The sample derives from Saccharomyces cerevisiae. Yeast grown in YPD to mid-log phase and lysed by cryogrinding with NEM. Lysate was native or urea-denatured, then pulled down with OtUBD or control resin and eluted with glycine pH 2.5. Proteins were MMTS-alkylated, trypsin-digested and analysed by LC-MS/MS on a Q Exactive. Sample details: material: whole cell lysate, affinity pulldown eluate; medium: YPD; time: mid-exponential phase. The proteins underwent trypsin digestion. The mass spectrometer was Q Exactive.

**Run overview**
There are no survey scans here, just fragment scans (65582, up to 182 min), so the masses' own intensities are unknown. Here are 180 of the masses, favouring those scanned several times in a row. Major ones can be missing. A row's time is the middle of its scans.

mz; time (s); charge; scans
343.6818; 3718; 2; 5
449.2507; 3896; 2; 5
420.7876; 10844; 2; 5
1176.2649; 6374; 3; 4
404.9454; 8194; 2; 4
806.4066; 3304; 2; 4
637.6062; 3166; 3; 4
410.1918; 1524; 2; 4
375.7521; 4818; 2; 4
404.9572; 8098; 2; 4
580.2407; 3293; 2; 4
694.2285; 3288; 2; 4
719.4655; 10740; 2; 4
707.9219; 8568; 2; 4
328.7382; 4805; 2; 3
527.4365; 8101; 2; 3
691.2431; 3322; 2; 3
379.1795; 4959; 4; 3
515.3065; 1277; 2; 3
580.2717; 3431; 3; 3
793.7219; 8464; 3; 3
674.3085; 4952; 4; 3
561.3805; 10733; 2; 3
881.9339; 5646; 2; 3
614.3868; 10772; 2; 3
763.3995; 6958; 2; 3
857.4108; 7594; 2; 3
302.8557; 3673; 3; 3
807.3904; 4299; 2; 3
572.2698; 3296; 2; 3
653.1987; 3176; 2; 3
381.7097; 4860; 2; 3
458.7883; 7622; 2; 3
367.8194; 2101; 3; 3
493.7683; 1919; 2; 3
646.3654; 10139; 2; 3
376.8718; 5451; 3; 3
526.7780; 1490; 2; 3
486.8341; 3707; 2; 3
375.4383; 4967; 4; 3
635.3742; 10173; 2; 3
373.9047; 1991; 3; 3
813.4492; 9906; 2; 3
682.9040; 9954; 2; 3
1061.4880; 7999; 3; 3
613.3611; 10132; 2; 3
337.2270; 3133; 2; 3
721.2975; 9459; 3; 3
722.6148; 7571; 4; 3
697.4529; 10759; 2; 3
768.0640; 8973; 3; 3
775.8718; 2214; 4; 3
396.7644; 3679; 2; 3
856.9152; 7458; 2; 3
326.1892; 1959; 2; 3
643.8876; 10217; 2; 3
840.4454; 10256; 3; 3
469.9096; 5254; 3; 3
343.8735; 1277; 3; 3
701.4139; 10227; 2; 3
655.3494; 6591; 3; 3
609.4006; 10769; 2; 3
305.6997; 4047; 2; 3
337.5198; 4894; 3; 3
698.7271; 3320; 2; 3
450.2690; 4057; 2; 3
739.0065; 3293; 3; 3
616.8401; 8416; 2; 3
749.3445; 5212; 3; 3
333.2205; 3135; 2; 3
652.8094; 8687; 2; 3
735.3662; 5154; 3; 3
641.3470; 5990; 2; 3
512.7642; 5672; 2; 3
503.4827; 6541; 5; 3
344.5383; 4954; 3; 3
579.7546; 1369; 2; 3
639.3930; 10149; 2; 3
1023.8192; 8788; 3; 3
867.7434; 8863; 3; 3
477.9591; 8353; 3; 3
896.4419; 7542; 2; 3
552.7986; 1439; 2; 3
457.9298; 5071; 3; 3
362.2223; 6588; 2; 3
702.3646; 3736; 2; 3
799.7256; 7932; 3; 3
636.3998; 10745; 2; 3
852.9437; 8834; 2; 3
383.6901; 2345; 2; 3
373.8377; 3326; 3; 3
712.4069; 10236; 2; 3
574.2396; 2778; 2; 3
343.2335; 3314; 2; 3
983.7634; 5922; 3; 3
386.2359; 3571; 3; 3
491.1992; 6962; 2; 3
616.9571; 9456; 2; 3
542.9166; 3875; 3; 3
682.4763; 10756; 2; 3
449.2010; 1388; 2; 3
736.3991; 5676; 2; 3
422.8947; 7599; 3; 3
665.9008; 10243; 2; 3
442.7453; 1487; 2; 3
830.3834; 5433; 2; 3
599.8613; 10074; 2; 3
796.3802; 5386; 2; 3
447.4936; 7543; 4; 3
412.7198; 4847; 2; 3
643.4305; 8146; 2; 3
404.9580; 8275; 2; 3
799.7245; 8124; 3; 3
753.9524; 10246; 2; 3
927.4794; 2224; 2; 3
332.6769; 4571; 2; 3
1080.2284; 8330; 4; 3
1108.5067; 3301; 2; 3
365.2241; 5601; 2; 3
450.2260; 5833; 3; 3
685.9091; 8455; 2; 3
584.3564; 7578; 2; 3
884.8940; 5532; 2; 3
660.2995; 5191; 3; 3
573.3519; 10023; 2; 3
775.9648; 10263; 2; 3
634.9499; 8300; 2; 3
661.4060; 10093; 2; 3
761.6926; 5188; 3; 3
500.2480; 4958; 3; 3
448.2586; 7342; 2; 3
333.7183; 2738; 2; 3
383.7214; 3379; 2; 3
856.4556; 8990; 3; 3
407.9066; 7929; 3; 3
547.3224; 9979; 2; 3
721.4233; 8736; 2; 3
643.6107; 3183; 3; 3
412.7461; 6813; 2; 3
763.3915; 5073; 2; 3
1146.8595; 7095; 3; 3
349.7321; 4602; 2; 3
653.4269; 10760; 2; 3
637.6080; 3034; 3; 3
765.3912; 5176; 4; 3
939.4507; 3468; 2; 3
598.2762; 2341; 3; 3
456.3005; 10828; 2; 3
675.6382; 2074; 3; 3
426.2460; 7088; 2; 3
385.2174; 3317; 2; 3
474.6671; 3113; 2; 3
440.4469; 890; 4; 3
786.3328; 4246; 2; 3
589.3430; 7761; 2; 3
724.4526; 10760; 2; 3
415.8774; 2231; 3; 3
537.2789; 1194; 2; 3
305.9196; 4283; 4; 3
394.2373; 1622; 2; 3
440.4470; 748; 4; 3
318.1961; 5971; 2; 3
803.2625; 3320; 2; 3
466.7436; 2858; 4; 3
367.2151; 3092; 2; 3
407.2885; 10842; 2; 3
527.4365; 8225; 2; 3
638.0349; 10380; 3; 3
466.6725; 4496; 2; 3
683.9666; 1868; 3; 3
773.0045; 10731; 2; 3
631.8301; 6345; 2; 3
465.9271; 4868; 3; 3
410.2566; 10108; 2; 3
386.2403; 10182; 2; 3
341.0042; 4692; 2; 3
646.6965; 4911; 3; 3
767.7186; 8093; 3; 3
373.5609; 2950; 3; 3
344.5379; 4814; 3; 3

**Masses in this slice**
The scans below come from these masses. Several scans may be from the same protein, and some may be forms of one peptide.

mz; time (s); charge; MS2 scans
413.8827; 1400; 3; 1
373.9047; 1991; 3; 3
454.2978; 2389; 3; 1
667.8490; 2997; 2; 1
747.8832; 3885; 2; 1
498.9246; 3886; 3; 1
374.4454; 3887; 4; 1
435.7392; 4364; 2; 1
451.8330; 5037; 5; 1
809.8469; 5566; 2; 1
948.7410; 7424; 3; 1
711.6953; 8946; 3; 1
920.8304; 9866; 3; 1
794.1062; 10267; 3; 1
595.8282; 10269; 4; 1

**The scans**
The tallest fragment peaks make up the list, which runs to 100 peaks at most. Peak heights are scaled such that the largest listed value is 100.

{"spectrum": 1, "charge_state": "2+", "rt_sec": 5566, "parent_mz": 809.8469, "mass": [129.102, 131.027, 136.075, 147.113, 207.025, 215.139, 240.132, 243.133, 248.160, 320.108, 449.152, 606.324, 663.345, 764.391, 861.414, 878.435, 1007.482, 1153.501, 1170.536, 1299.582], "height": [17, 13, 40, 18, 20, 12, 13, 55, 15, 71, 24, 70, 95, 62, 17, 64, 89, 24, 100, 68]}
Peak identities:
129.102: y1-H2O
136.075: imm(Y)
147.113: y1
207.025: b2
215.139: internal-IE-CO
243.133: internal-IE
248.160: y2
320.108: b3
449.152: b4
606.324: y5
663.345: y6
764.391: y7
861.414: y8-NH3
878.435: y8
1007.482: y9
1153.501: y10-NH3
1170.536: y10
1299.582: y11
What it could be: {"GC[+45.9877]IEYENTGPNFTK": 0.99}
Source protein: AP-3 complex subunit mu (APM3, P38153)

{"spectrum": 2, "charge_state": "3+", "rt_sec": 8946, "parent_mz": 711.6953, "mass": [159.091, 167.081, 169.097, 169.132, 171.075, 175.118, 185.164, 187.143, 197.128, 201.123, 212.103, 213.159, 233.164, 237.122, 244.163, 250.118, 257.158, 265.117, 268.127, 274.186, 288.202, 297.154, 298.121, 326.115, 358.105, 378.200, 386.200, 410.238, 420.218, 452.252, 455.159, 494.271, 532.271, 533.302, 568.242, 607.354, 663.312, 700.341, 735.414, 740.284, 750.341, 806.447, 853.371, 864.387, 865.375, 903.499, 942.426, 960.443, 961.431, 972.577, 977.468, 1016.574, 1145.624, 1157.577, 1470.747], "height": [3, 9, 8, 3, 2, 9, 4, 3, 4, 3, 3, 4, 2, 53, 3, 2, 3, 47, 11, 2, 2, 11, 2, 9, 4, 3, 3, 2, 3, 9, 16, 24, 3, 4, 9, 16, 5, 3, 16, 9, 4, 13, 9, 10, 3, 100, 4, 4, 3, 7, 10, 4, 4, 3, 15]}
Peak identities:
175.118: y1
257.158: b2
268.127: b4²⁺
420.218: b3
663.312: b5
700.341: b12²⁺
750.341: b6
What it could be: {"QKYDQSSSHQIPVM[+15.9949]SPKR isolated at M+1": 0.35}
Source protein: Eisosome protein SEG2 (SEG2, P34250), if the peptide is right

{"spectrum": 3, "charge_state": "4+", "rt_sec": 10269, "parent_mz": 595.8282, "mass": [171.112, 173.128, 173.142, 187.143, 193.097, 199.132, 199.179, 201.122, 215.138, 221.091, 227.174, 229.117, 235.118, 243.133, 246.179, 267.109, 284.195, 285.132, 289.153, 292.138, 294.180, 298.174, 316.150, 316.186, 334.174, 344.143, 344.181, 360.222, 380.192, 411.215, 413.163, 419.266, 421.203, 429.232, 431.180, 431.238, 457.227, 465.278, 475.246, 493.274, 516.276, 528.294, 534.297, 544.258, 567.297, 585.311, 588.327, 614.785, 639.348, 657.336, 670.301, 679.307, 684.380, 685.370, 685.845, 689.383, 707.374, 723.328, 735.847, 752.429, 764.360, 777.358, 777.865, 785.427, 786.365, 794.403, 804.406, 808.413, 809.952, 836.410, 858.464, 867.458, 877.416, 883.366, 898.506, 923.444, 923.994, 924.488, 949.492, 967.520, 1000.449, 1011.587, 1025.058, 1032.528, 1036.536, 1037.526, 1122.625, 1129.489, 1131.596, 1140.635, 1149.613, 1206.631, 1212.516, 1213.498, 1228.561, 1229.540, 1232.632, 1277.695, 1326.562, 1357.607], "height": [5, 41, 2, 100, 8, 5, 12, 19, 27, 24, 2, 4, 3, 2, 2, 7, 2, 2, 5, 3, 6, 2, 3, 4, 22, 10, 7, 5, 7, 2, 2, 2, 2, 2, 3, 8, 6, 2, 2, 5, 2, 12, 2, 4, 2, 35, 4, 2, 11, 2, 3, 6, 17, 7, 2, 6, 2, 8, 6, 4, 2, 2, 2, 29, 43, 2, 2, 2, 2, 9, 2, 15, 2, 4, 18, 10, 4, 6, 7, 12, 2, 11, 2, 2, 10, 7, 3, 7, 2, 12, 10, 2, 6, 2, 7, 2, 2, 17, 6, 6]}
Peak identities:
193.097: a2
221.091: b2
284.195: internal-GIL
292.138: internal-GPH
294.180: y2
316.150: internal-SID
334.174: b3
344.143: internal-IDD
380.192: internal-IHE
429.232: internal-LSID
431.238: y3
457.227: internal-IDDL
493.274: internal-LIHE
516.276: b5-H2O
528.294: y4
534.297: b5
585.311: y5
639.348: y11²⁺
684.380: y6
752.429: y13²⁺
785.427: y7
809.952: y14²⁺
858.464: y15-H2O²⁺
867.458: y15²⁺
877.416: b8
898.506: y8
923.994: y16²⁺
924.488: y16²⁺ iso1
967.520: y17²⁺
1011.587: y9
1122.625: y10-H2O
1140.635: y10
1277.695: y11
What it could be: {"YGILSIDDLIHEIITVGPHFK": 0.99}
Source protein: Large ribosomal subunit protein uL30A (RPL7A, P05737) (or a close relative)

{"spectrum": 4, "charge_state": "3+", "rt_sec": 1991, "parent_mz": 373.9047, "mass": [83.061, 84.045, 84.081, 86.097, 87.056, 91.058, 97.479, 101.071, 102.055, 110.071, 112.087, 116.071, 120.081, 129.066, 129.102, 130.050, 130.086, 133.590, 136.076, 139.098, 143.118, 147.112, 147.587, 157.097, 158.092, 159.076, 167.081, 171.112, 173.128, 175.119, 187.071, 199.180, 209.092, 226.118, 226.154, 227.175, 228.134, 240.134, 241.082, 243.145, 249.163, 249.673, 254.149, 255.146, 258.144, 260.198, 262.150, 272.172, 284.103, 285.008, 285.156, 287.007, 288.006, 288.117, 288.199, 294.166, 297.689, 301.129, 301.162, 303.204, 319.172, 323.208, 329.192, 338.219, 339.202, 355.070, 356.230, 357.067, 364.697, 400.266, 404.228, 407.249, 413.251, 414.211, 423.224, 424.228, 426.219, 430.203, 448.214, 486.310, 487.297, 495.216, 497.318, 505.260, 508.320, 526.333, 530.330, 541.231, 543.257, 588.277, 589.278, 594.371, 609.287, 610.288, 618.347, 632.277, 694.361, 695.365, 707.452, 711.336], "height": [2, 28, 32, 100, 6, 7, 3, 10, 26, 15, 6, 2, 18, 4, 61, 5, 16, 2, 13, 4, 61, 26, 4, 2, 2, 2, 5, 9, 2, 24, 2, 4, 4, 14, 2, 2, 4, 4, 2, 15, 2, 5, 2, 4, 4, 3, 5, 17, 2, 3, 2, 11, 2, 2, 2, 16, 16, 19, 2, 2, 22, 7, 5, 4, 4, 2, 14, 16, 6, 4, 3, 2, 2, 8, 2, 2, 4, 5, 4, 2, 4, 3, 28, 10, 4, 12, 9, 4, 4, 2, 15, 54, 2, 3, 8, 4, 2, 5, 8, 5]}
Peak identities:
84.081: imm(K-NH3)
86.097: imm(L/I)
87.056: imm(N)
112.087: imm(R-NH3)
143.118: a2
158.092: y1-NH3
171.112: b2
175.119: y1
249.163: y4²⁺
255.146: y2-NH3
272.172: y2
285.156: b3
297.689: y5²⁺
323.208: internal-PPK
356.230: internal-INK
400.266: y3
413.251: b4
497.318: y4
508.320: b5-H2O
526.333: b5
594.371: y5
707.452: y6
What it could be: {"GINKIPPKPR": 0.99}
Source protein: Large ribosomal subunit protein uL30A (RPL7A, P05737) (or a close relative)
Another precursor seems to contribute: RHLTGEFEK, 3+, precursor 372.86. Ions: y1 147.112, b2 294.166, b3 407.249, y3 423.224, y5 609.287, b6 694.361

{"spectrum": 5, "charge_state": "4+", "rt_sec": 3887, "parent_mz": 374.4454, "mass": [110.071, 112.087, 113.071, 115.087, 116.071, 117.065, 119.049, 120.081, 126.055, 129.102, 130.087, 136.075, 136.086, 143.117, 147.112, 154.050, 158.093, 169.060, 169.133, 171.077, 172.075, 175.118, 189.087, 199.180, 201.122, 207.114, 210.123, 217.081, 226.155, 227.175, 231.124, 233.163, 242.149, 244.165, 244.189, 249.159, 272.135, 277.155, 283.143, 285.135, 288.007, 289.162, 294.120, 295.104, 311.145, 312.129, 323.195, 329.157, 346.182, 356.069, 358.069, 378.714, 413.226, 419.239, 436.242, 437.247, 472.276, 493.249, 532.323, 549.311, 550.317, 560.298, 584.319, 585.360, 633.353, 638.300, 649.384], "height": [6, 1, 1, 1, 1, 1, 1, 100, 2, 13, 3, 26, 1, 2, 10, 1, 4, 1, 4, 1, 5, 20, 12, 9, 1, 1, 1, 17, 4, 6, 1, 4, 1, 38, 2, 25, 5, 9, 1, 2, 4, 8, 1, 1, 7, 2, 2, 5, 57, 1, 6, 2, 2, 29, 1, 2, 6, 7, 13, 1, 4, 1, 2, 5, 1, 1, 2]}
Peak identities:
110.071: imm(H)
112.087: imm(R-NH3)
120.081: imm(F)
158.093: y1-NH3
175.118: y1
242.149: internal-IQ
272.135: y2-NH3
285.135: internal-HF
289.162: y2
329.157: y3-NH3
346.182: y3
413.226: b3
493.249: y4
560.298: b4
What it could be: {"FKHFIQGGSFGNR": 0.99}
Source protein: Large ribosomal subunit protein uL30A (RPL7A, P05737) (or a close relative)

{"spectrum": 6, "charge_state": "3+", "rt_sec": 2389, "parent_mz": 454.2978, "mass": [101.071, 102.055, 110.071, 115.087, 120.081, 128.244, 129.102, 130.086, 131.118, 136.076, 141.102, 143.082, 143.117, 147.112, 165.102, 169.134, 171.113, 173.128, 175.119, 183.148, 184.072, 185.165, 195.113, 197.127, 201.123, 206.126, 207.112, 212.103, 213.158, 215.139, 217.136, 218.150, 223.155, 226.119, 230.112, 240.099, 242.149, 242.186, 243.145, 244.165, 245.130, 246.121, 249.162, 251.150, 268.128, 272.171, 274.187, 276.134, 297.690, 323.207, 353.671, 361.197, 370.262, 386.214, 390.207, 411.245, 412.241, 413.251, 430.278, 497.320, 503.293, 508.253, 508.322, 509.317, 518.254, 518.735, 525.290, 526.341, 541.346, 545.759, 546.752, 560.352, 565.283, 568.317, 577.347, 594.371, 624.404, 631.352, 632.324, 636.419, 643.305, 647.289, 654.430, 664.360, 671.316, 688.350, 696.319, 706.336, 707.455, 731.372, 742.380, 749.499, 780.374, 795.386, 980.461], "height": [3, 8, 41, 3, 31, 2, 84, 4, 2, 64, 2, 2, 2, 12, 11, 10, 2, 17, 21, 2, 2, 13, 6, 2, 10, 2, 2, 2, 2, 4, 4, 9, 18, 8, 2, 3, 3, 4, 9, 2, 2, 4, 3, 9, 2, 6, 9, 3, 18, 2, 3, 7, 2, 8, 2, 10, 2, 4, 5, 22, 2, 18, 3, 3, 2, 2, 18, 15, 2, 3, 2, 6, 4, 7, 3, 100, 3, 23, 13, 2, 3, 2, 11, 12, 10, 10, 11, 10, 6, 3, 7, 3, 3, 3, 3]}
Compared with scan 4, this peptide measures about 241.18 Da heavier. Recurring here: scan 4's y1, y2, y4, y4²⁺, y5, y5²⁺ and y6. Shifted by that mass: that scan's b4 to 654.430 (b6 here).
Peak identities:
141.102: b3-H2O²⁺
175.119: y1
242.186: b2
249.162: y4²⁺
272.171: y2
297.690: y5²⁺
323.207: internal-PPK
413.251: internal-KGIN
497.320: y4
508.322: b5-H2O
560.352: y10²⁺
577.347: y5-NH3
594.371: y5
624.404: y11²⁺
636.419: b6-H2O
654.430: b6
707.455: y6
749.499: b7-H2O
What it could be: {"IKGINKIPPKPR": 0.98}
Source protein: Large ribosomal subunit protein uL30A (RPL7A, P05737) (or a close relative)

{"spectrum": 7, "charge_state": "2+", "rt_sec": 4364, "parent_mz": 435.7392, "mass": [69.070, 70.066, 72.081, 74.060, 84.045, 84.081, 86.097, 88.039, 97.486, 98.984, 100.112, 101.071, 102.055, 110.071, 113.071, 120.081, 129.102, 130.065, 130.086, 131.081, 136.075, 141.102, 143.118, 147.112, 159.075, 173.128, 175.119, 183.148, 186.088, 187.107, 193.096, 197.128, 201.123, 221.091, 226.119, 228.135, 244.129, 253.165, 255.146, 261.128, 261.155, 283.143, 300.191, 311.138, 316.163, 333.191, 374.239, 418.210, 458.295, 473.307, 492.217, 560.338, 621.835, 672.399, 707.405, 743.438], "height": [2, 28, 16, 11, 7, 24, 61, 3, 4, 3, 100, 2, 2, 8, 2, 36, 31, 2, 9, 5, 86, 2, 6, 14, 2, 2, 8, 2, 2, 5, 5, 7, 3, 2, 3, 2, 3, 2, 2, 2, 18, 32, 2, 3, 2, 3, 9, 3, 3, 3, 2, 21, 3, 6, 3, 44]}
Peak identities:
72.081: imm(V)
84.081: imm(K-NH3)
86.097: imm(L/I)
120.081: imm(F)
129.102: y1-H2O
130.086: y1-NH3
136.075: imm(Y)
147.112: y1
187.107: internal-SV
228.135: internal-IN
244.129: y2-NH3
261.155: y2
283.143: a2
300.191: internal-SVI
311.138: b2
374.239: y3
473.307: y4
560.338: y5
707.405: y6
What it could be: {"YFSVINK": 0.99}
Source protein: AP-3 complex subunit mu (APM3, P38153)

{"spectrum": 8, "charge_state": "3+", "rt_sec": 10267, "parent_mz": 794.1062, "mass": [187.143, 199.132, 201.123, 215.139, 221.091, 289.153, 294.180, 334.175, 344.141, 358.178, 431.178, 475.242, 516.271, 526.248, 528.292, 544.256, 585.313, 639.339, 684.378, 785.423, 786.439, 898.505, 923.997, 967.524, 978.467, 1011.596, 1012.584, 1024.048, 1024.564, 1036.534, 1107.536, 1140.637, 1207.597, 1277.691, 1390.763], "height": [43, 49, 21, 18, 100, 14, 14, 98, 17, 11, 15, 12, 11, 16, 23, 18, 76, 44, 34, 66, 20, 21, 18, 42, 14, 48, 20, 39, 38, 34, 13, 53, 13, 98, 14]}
The same neutral mass as scan 3, in a different charge state and at about the same time. The peaks in common include that scan's y7, y8, y9, y10, y11, y11²⁺, y16²⁺ and y17²⁺.
Peak identities:
187.143: internal-IT-CO
201.123: internal-LS
215.139: internal-IT
221.091: b2
294.180: y2
334.175: b3
344.141: internal-IDD
431.178: internal-SIDD
516.271: b5-H2O
528.292: y4
585.313: y5
639.339: y11²⁺
684.378: y6
785.423: y7
898.505: y8
923.997: y16²⁺
967.524: y17²⁺
1011.596: y9
1024.048: y18²⁺
1140.637: y10
1277.691: y11
1390.763: y12
What it could be: {"YGILSIDDLIHEIITVGPHFK": 0.90}
Source protein: Large ribosomal subunit protein uL30A (RPL7A, P05737) (or a close relative)

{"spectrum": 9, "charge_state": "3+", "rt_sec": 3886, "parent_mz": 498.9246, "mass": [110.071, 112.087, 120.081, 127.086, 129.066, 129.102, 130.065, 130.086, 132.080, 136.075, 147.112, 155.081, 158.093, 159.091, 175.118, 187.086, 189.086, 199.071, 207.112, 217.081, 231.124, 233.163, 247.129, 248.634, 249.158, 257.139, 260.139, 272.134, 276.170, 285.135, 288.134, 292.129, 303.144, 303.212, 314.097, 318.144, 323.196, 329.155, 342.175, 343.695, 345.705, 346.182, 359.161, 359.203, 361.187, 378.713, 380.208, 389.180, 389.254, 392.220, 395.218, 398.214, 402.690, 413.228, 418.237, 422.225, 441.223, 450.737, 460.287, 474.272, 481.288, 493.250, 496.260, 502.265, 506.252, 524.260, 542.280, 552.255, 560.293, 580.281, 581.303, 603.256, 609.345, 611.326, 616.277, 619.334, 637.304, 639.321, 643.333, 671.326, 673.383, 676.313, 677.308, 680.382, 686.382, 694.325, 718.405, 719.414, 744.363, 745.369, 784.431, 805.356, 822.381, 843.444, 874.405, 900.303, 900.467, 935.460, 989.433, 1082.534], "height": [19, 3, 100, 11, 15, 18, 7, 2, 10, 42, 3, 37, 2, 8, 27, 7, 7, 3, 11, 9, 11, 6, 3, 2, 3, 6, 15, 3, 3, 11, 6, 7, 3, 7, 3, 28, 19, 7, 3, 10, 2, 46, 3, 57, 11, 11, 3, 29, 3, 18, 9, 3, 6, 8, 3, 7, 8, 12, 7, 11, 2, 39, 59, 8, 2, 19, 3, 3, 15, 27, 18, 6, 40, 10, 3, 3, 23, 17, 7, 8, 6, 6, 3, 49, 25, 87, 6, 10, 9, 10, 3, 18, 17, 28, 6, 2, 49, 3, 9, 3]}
Same neutral mass as scan 5, at another charge and at about the same time. Shared peaks include scan 5's b3, b4, y1, y3 and y4.
Peak identities:
110.071: imm(H)
112.087: imm(R-NH3)
120.081: imm(F)
158.093: y1-NH3
175.118: y1
247.129: y4²⁺
272.134: y2-NH3
276.170: b2
292.129: internal-GSF
329.155: y3-NH3
346.182: y3
392.220: b6-H2O²⁺
395.218: b3-H2O
402.690: y8-H2O²⁺
413.228: b3
493.250: y4
542.280: b4-H2O
560.293: b4
580.281: y5
637.304: y6
673.383: b5
676.313: y7-H2O
694.325: y7
805.356: y8-NH3
822.381: y8
935.460: y9
1082.534: y10
What it could be: {"FKHFIQGGSFGNR": 0.99}
Source protein: Large ribosomal subunit protein uL30A (RPL7A, P05737) (or a close relative)

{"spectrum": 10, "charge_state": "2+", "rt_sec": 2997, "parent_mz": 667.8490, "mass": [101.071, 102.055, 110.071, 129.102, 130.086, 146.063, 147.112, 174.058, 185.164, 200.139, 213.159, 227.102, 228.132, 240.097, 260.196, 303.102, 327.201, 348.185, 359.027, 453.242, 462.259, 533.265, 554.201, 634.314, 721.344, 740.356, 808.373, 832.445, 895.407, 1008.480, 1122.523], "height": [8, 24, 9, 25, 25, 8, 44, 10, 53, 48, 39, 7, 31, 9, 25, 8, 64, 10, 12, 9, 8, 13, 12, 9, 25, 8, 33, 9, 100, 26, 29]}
Peak identities:
101.071: imm(Q)
129.102: y1-H2O
130.086: y1-NH3
147.112: y1
185.164: a2
200.139: internal-LN-CO
213.159: b2
228.132: internal-LN
327.201: b3
348.185: y3
533.265: y5
634.314: y6
721.344: y7
808.373: y8
895.407: y9
1008.480: y10
1122.523: y11
What it could be: {"VLNISSSTGQNSK": 0.99}
Source protein: Eisosome protein SEG2 (SEG2, P34250)

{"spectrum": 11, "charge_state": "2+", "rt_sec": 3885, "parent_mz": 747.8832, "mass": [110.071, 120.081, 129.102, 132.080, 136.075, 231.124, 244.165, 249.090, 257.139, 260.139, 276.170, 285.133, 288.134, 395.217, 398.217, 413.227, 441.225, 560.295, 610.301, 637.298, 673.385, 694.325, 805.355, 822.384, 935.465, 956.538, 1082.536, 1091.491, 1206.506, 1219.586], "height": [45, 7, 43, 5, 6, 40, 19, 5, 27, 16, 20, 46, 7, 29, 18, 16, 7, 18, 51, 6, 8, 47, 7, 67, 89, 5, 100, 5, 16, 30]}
The same neutral mass as scan 9, in a different charge state and at about the same time. Shared peaks include scan 9's b3, b4, b5, y6, y7, y8, y9 and y10.
Peak identities:
110.071: imm(H)
120.081: imm(F)
257.139: internal-HF-CO
276.170: b2
285.133: internal-HF
395.217: b3-H2O
398.217: internal-HFI
413.227: b3
560.295: b4
610.301: y11²⁺
637.298: y6
673.385: b5
694.325: y7
805.355: y8-NH3
822.384: y8
935.465: y9
1082.536: y10
1219.586: y11
What it could be: {"FKHFIQGGSFGNR": 0.99}
Source protein: Large ribosomal subunit protein uL30A (RPL7A, P05737) (or a close relative)

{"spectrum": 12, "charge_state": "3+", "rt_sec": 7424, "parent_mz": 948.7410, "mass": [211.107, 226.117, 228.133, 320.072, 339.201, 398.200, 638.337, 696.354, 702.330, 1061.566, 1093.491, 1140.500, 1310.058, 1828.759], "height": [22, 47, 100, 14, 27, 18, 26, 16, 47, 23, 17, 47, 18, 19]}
Peak identities:
211.107: b2-NH3
226.117: internal-PQ
228.133: b2
339.201: internal-PQL
398.200: b4-H2O
638.337: y6-CH4SO
696.354: internal-PQLLED
702.330: y6
1093.491: y9
1140.500: y20²⁺
What it could be: {"VQSTC[+45.9877]PQLLEDSSSDDYLDHSM[+15.9949]VGR": 0.60}
Source protein: AP-3 complex subunit mu (APM3, P38153), if the peptide is right

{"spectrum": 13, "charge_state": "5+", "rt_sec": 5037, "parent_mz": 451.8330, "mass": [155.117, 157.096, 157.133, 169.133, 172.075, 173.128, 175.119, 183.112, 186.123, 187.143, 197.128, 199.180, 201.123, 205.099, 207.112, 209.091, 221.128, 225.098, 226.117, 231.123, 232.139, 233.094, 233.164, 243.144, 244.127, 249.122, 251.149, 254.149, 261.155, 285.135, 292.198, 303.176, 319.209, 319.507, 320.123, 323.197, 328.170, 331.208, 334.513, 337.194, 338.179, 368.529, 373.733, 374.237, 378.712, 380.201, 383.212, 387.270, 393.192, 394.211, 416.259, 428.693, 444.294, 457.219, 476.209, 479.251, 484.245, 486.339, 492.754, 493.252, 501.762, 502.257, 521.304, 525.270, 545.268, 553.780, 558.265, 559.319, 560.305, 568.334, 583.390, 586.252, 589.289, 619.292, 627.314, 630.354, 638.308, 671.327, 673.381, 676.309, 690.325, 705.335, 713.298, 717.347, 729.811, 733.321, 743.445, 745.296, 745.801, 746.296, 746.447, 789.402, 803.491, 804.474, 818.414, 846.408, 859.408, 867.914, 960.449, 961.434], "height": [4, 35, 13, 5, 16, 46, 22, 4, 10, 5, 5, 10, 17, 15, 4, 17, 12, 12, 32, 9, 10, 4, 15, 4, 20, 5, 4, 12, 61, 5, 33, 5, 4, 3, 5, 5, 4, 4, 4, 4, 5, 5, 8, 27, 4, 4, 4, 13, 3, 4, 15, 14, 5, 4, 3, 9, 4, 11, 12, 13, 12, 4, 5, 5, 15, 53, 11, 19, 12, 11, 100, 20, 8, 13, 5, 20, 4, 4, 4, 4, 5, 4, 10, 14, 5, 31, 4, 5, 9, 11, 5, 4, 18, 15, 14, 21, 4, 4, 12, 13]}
Compared with scan 9, the neutral mass is about 760.38 Da heavier. The peaks in common include that scan's b4 and b5. Moved by the same mass, divided by the ion's charge: that scan's y4²⁺ to 627.314 (y10²⁺ here).
Peak identities:
243.144: y2-H2O
244.127: y2-NH3
261.155: y2
328.170: internal-GNR
337.194: b5²⁺
374.237: y3
492.754: b9-H2O²⁺
493.252: b9-NH3²⁺
501.762: b9²⁺
521.304: y4
525.270: y8²⁺
545.268: y9-NH3²⁺
553.780: y9²⁺
560.305: b4
627.314: y10²⁺
673.381: b5
859.408: b15-NH3²⁺
867.914: b15²⁺
What it could be: {"FKHFIQGGSFGNREEFINK": 0.90}
Source protein: Large ribosomal subunit protein uL30A (RPL7A, P05737) (or a close relative)

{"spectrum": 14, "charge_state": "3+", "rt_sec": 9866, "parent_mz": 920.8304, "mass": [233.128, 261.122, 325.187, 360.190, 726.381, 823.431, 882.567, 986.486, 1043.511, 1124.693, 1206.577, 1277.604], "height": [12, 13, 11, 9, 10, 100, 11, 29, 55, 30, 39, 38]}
Peak identities:
233.128: internal-PY-CO
261.122: internal-PY
360.190: internal-PYV
726.381: y6
823.431: y7
882.567: b8
986.486: y8
1043.511: y9
1124.693: b10
1206.577: y10
1277.604: y11
What it could be: {"ATLELLKLIEPYVAYGYPSYSTIR": 0.90}
Source protein: Large ribosomal subunit protein uL30A (RPL7A, P05737) (or a close relative)

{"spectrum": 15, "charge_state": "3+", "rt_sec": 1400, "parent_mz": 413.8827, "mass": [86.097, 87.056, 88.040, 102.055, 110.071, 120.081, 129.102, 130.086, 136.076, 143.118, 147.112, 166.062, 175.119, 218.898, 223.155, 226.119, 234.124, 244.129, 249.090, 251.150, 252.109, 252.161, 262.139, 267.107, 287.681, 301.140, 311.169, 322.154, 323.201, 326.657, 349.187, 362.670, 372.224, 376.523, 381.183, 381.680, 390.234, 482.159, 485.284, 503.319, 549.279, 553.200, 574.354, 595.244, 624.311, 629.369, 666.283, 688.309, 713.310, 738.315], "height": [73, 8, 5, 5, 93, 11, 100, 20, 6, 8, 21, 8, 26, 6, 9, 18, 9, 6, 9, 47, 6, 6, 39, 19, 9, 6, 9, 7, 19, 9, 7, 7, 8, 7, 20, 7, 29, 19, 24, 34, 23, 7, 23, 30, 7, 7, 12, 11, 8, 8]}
Peak identities:
86.097: imm(L/I)
87.056: imm(N)
88.040: imm(D)
110.071: imm(H)
129.102: y1-H2O
130.086: y1-NH3
147.112: y1
223.155: a2
244.129: y2-H2O
251.150: b2
252.109: internal-HN
252.161: y4²⁺
262.139: y2
287.681: y5²⁺
323.201: y6²⁺
372.224: y3-H2O
390.234: y3
482.159: internal-HNDD
503.319: y4
574.354: y5
595.244: b5
666.283: b6
What it could be: {"LHNDDAAIKDK": 0.99}
Source protein: Eisosome protein SEG2 (SEG2, P34250)

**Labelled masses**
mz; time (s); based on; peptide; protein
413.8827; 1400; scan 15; LHNDDAAIKDK; SEG2
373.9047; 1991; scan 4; GINKIPPKPR; RPL7A (or a close relative)
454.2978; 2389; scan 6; IKGINKIPPKPR; RPL7A (or a close relative)
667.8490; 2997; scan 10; VLNISSSTGQNSK; SEG2
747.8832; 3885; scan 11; FKHFIQGGSFGNR; RPL7A (or a close relative)
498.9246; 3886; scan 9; FKHFIQGGSFGNR; RPL7A (or a close relative)
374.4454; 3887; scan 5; FKHFIQGGSFGNR; RPL7A (or a close relative)
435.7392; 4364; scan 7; YFSVINK; APM3
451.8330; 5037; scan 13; FKHFIQGGSFGNREEFINK; RPL7A (or a close relative)
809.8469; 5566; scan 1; GC[+45.9877]IEYENTGPNFTK; APM3
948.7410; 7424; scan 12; VQSTC[+45.9877]PQLLEDSSSDDYLDHSM[+15.9949]VGR (uncertain); APM3, if the peptide is right
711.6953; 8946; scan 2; QKYDQSSSHQIPVM[+15.9949]SPKR isolated at M+1 (only a guess); SEG2, if the peptide is right
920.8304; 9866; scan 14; ATLELLKLIEPYVAYGYPSYSTIR; RPL7A (or a close relative)
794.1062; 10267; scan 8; YGILSIDDLIHEIITVGPHFK; RPL7A (or a close relative)
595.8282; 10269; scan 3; YGILSIDDLIHEIITVGPHFK; RPL7A (or a close relative)

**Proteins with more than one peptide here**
- Scans 1 and 7: 2 peptides of AP-3 complex subunit mu (APM3, P38153). These scans cover residues 65-71 and 413-426 of its 483 residues. Scan 12 may belong here too.
- Scans 3, 4, 5, 6, 8, 9, 11, 13 and 14: 6 peptides of Large ribosomal subunit protein uL30A (RPL7A, P05737). These scans cover residues 89-100, 122-145, 176-196 and 220-238 of its 244 residues. Each could also come from a close relative.
- Scans 10 and 15: 2 peptides of Eisosome protein SEG2 (SEG2, P34250). These scans cover residues 120-132 and 1101-1111 of its 1132 residues. Scan 2 may belong here too.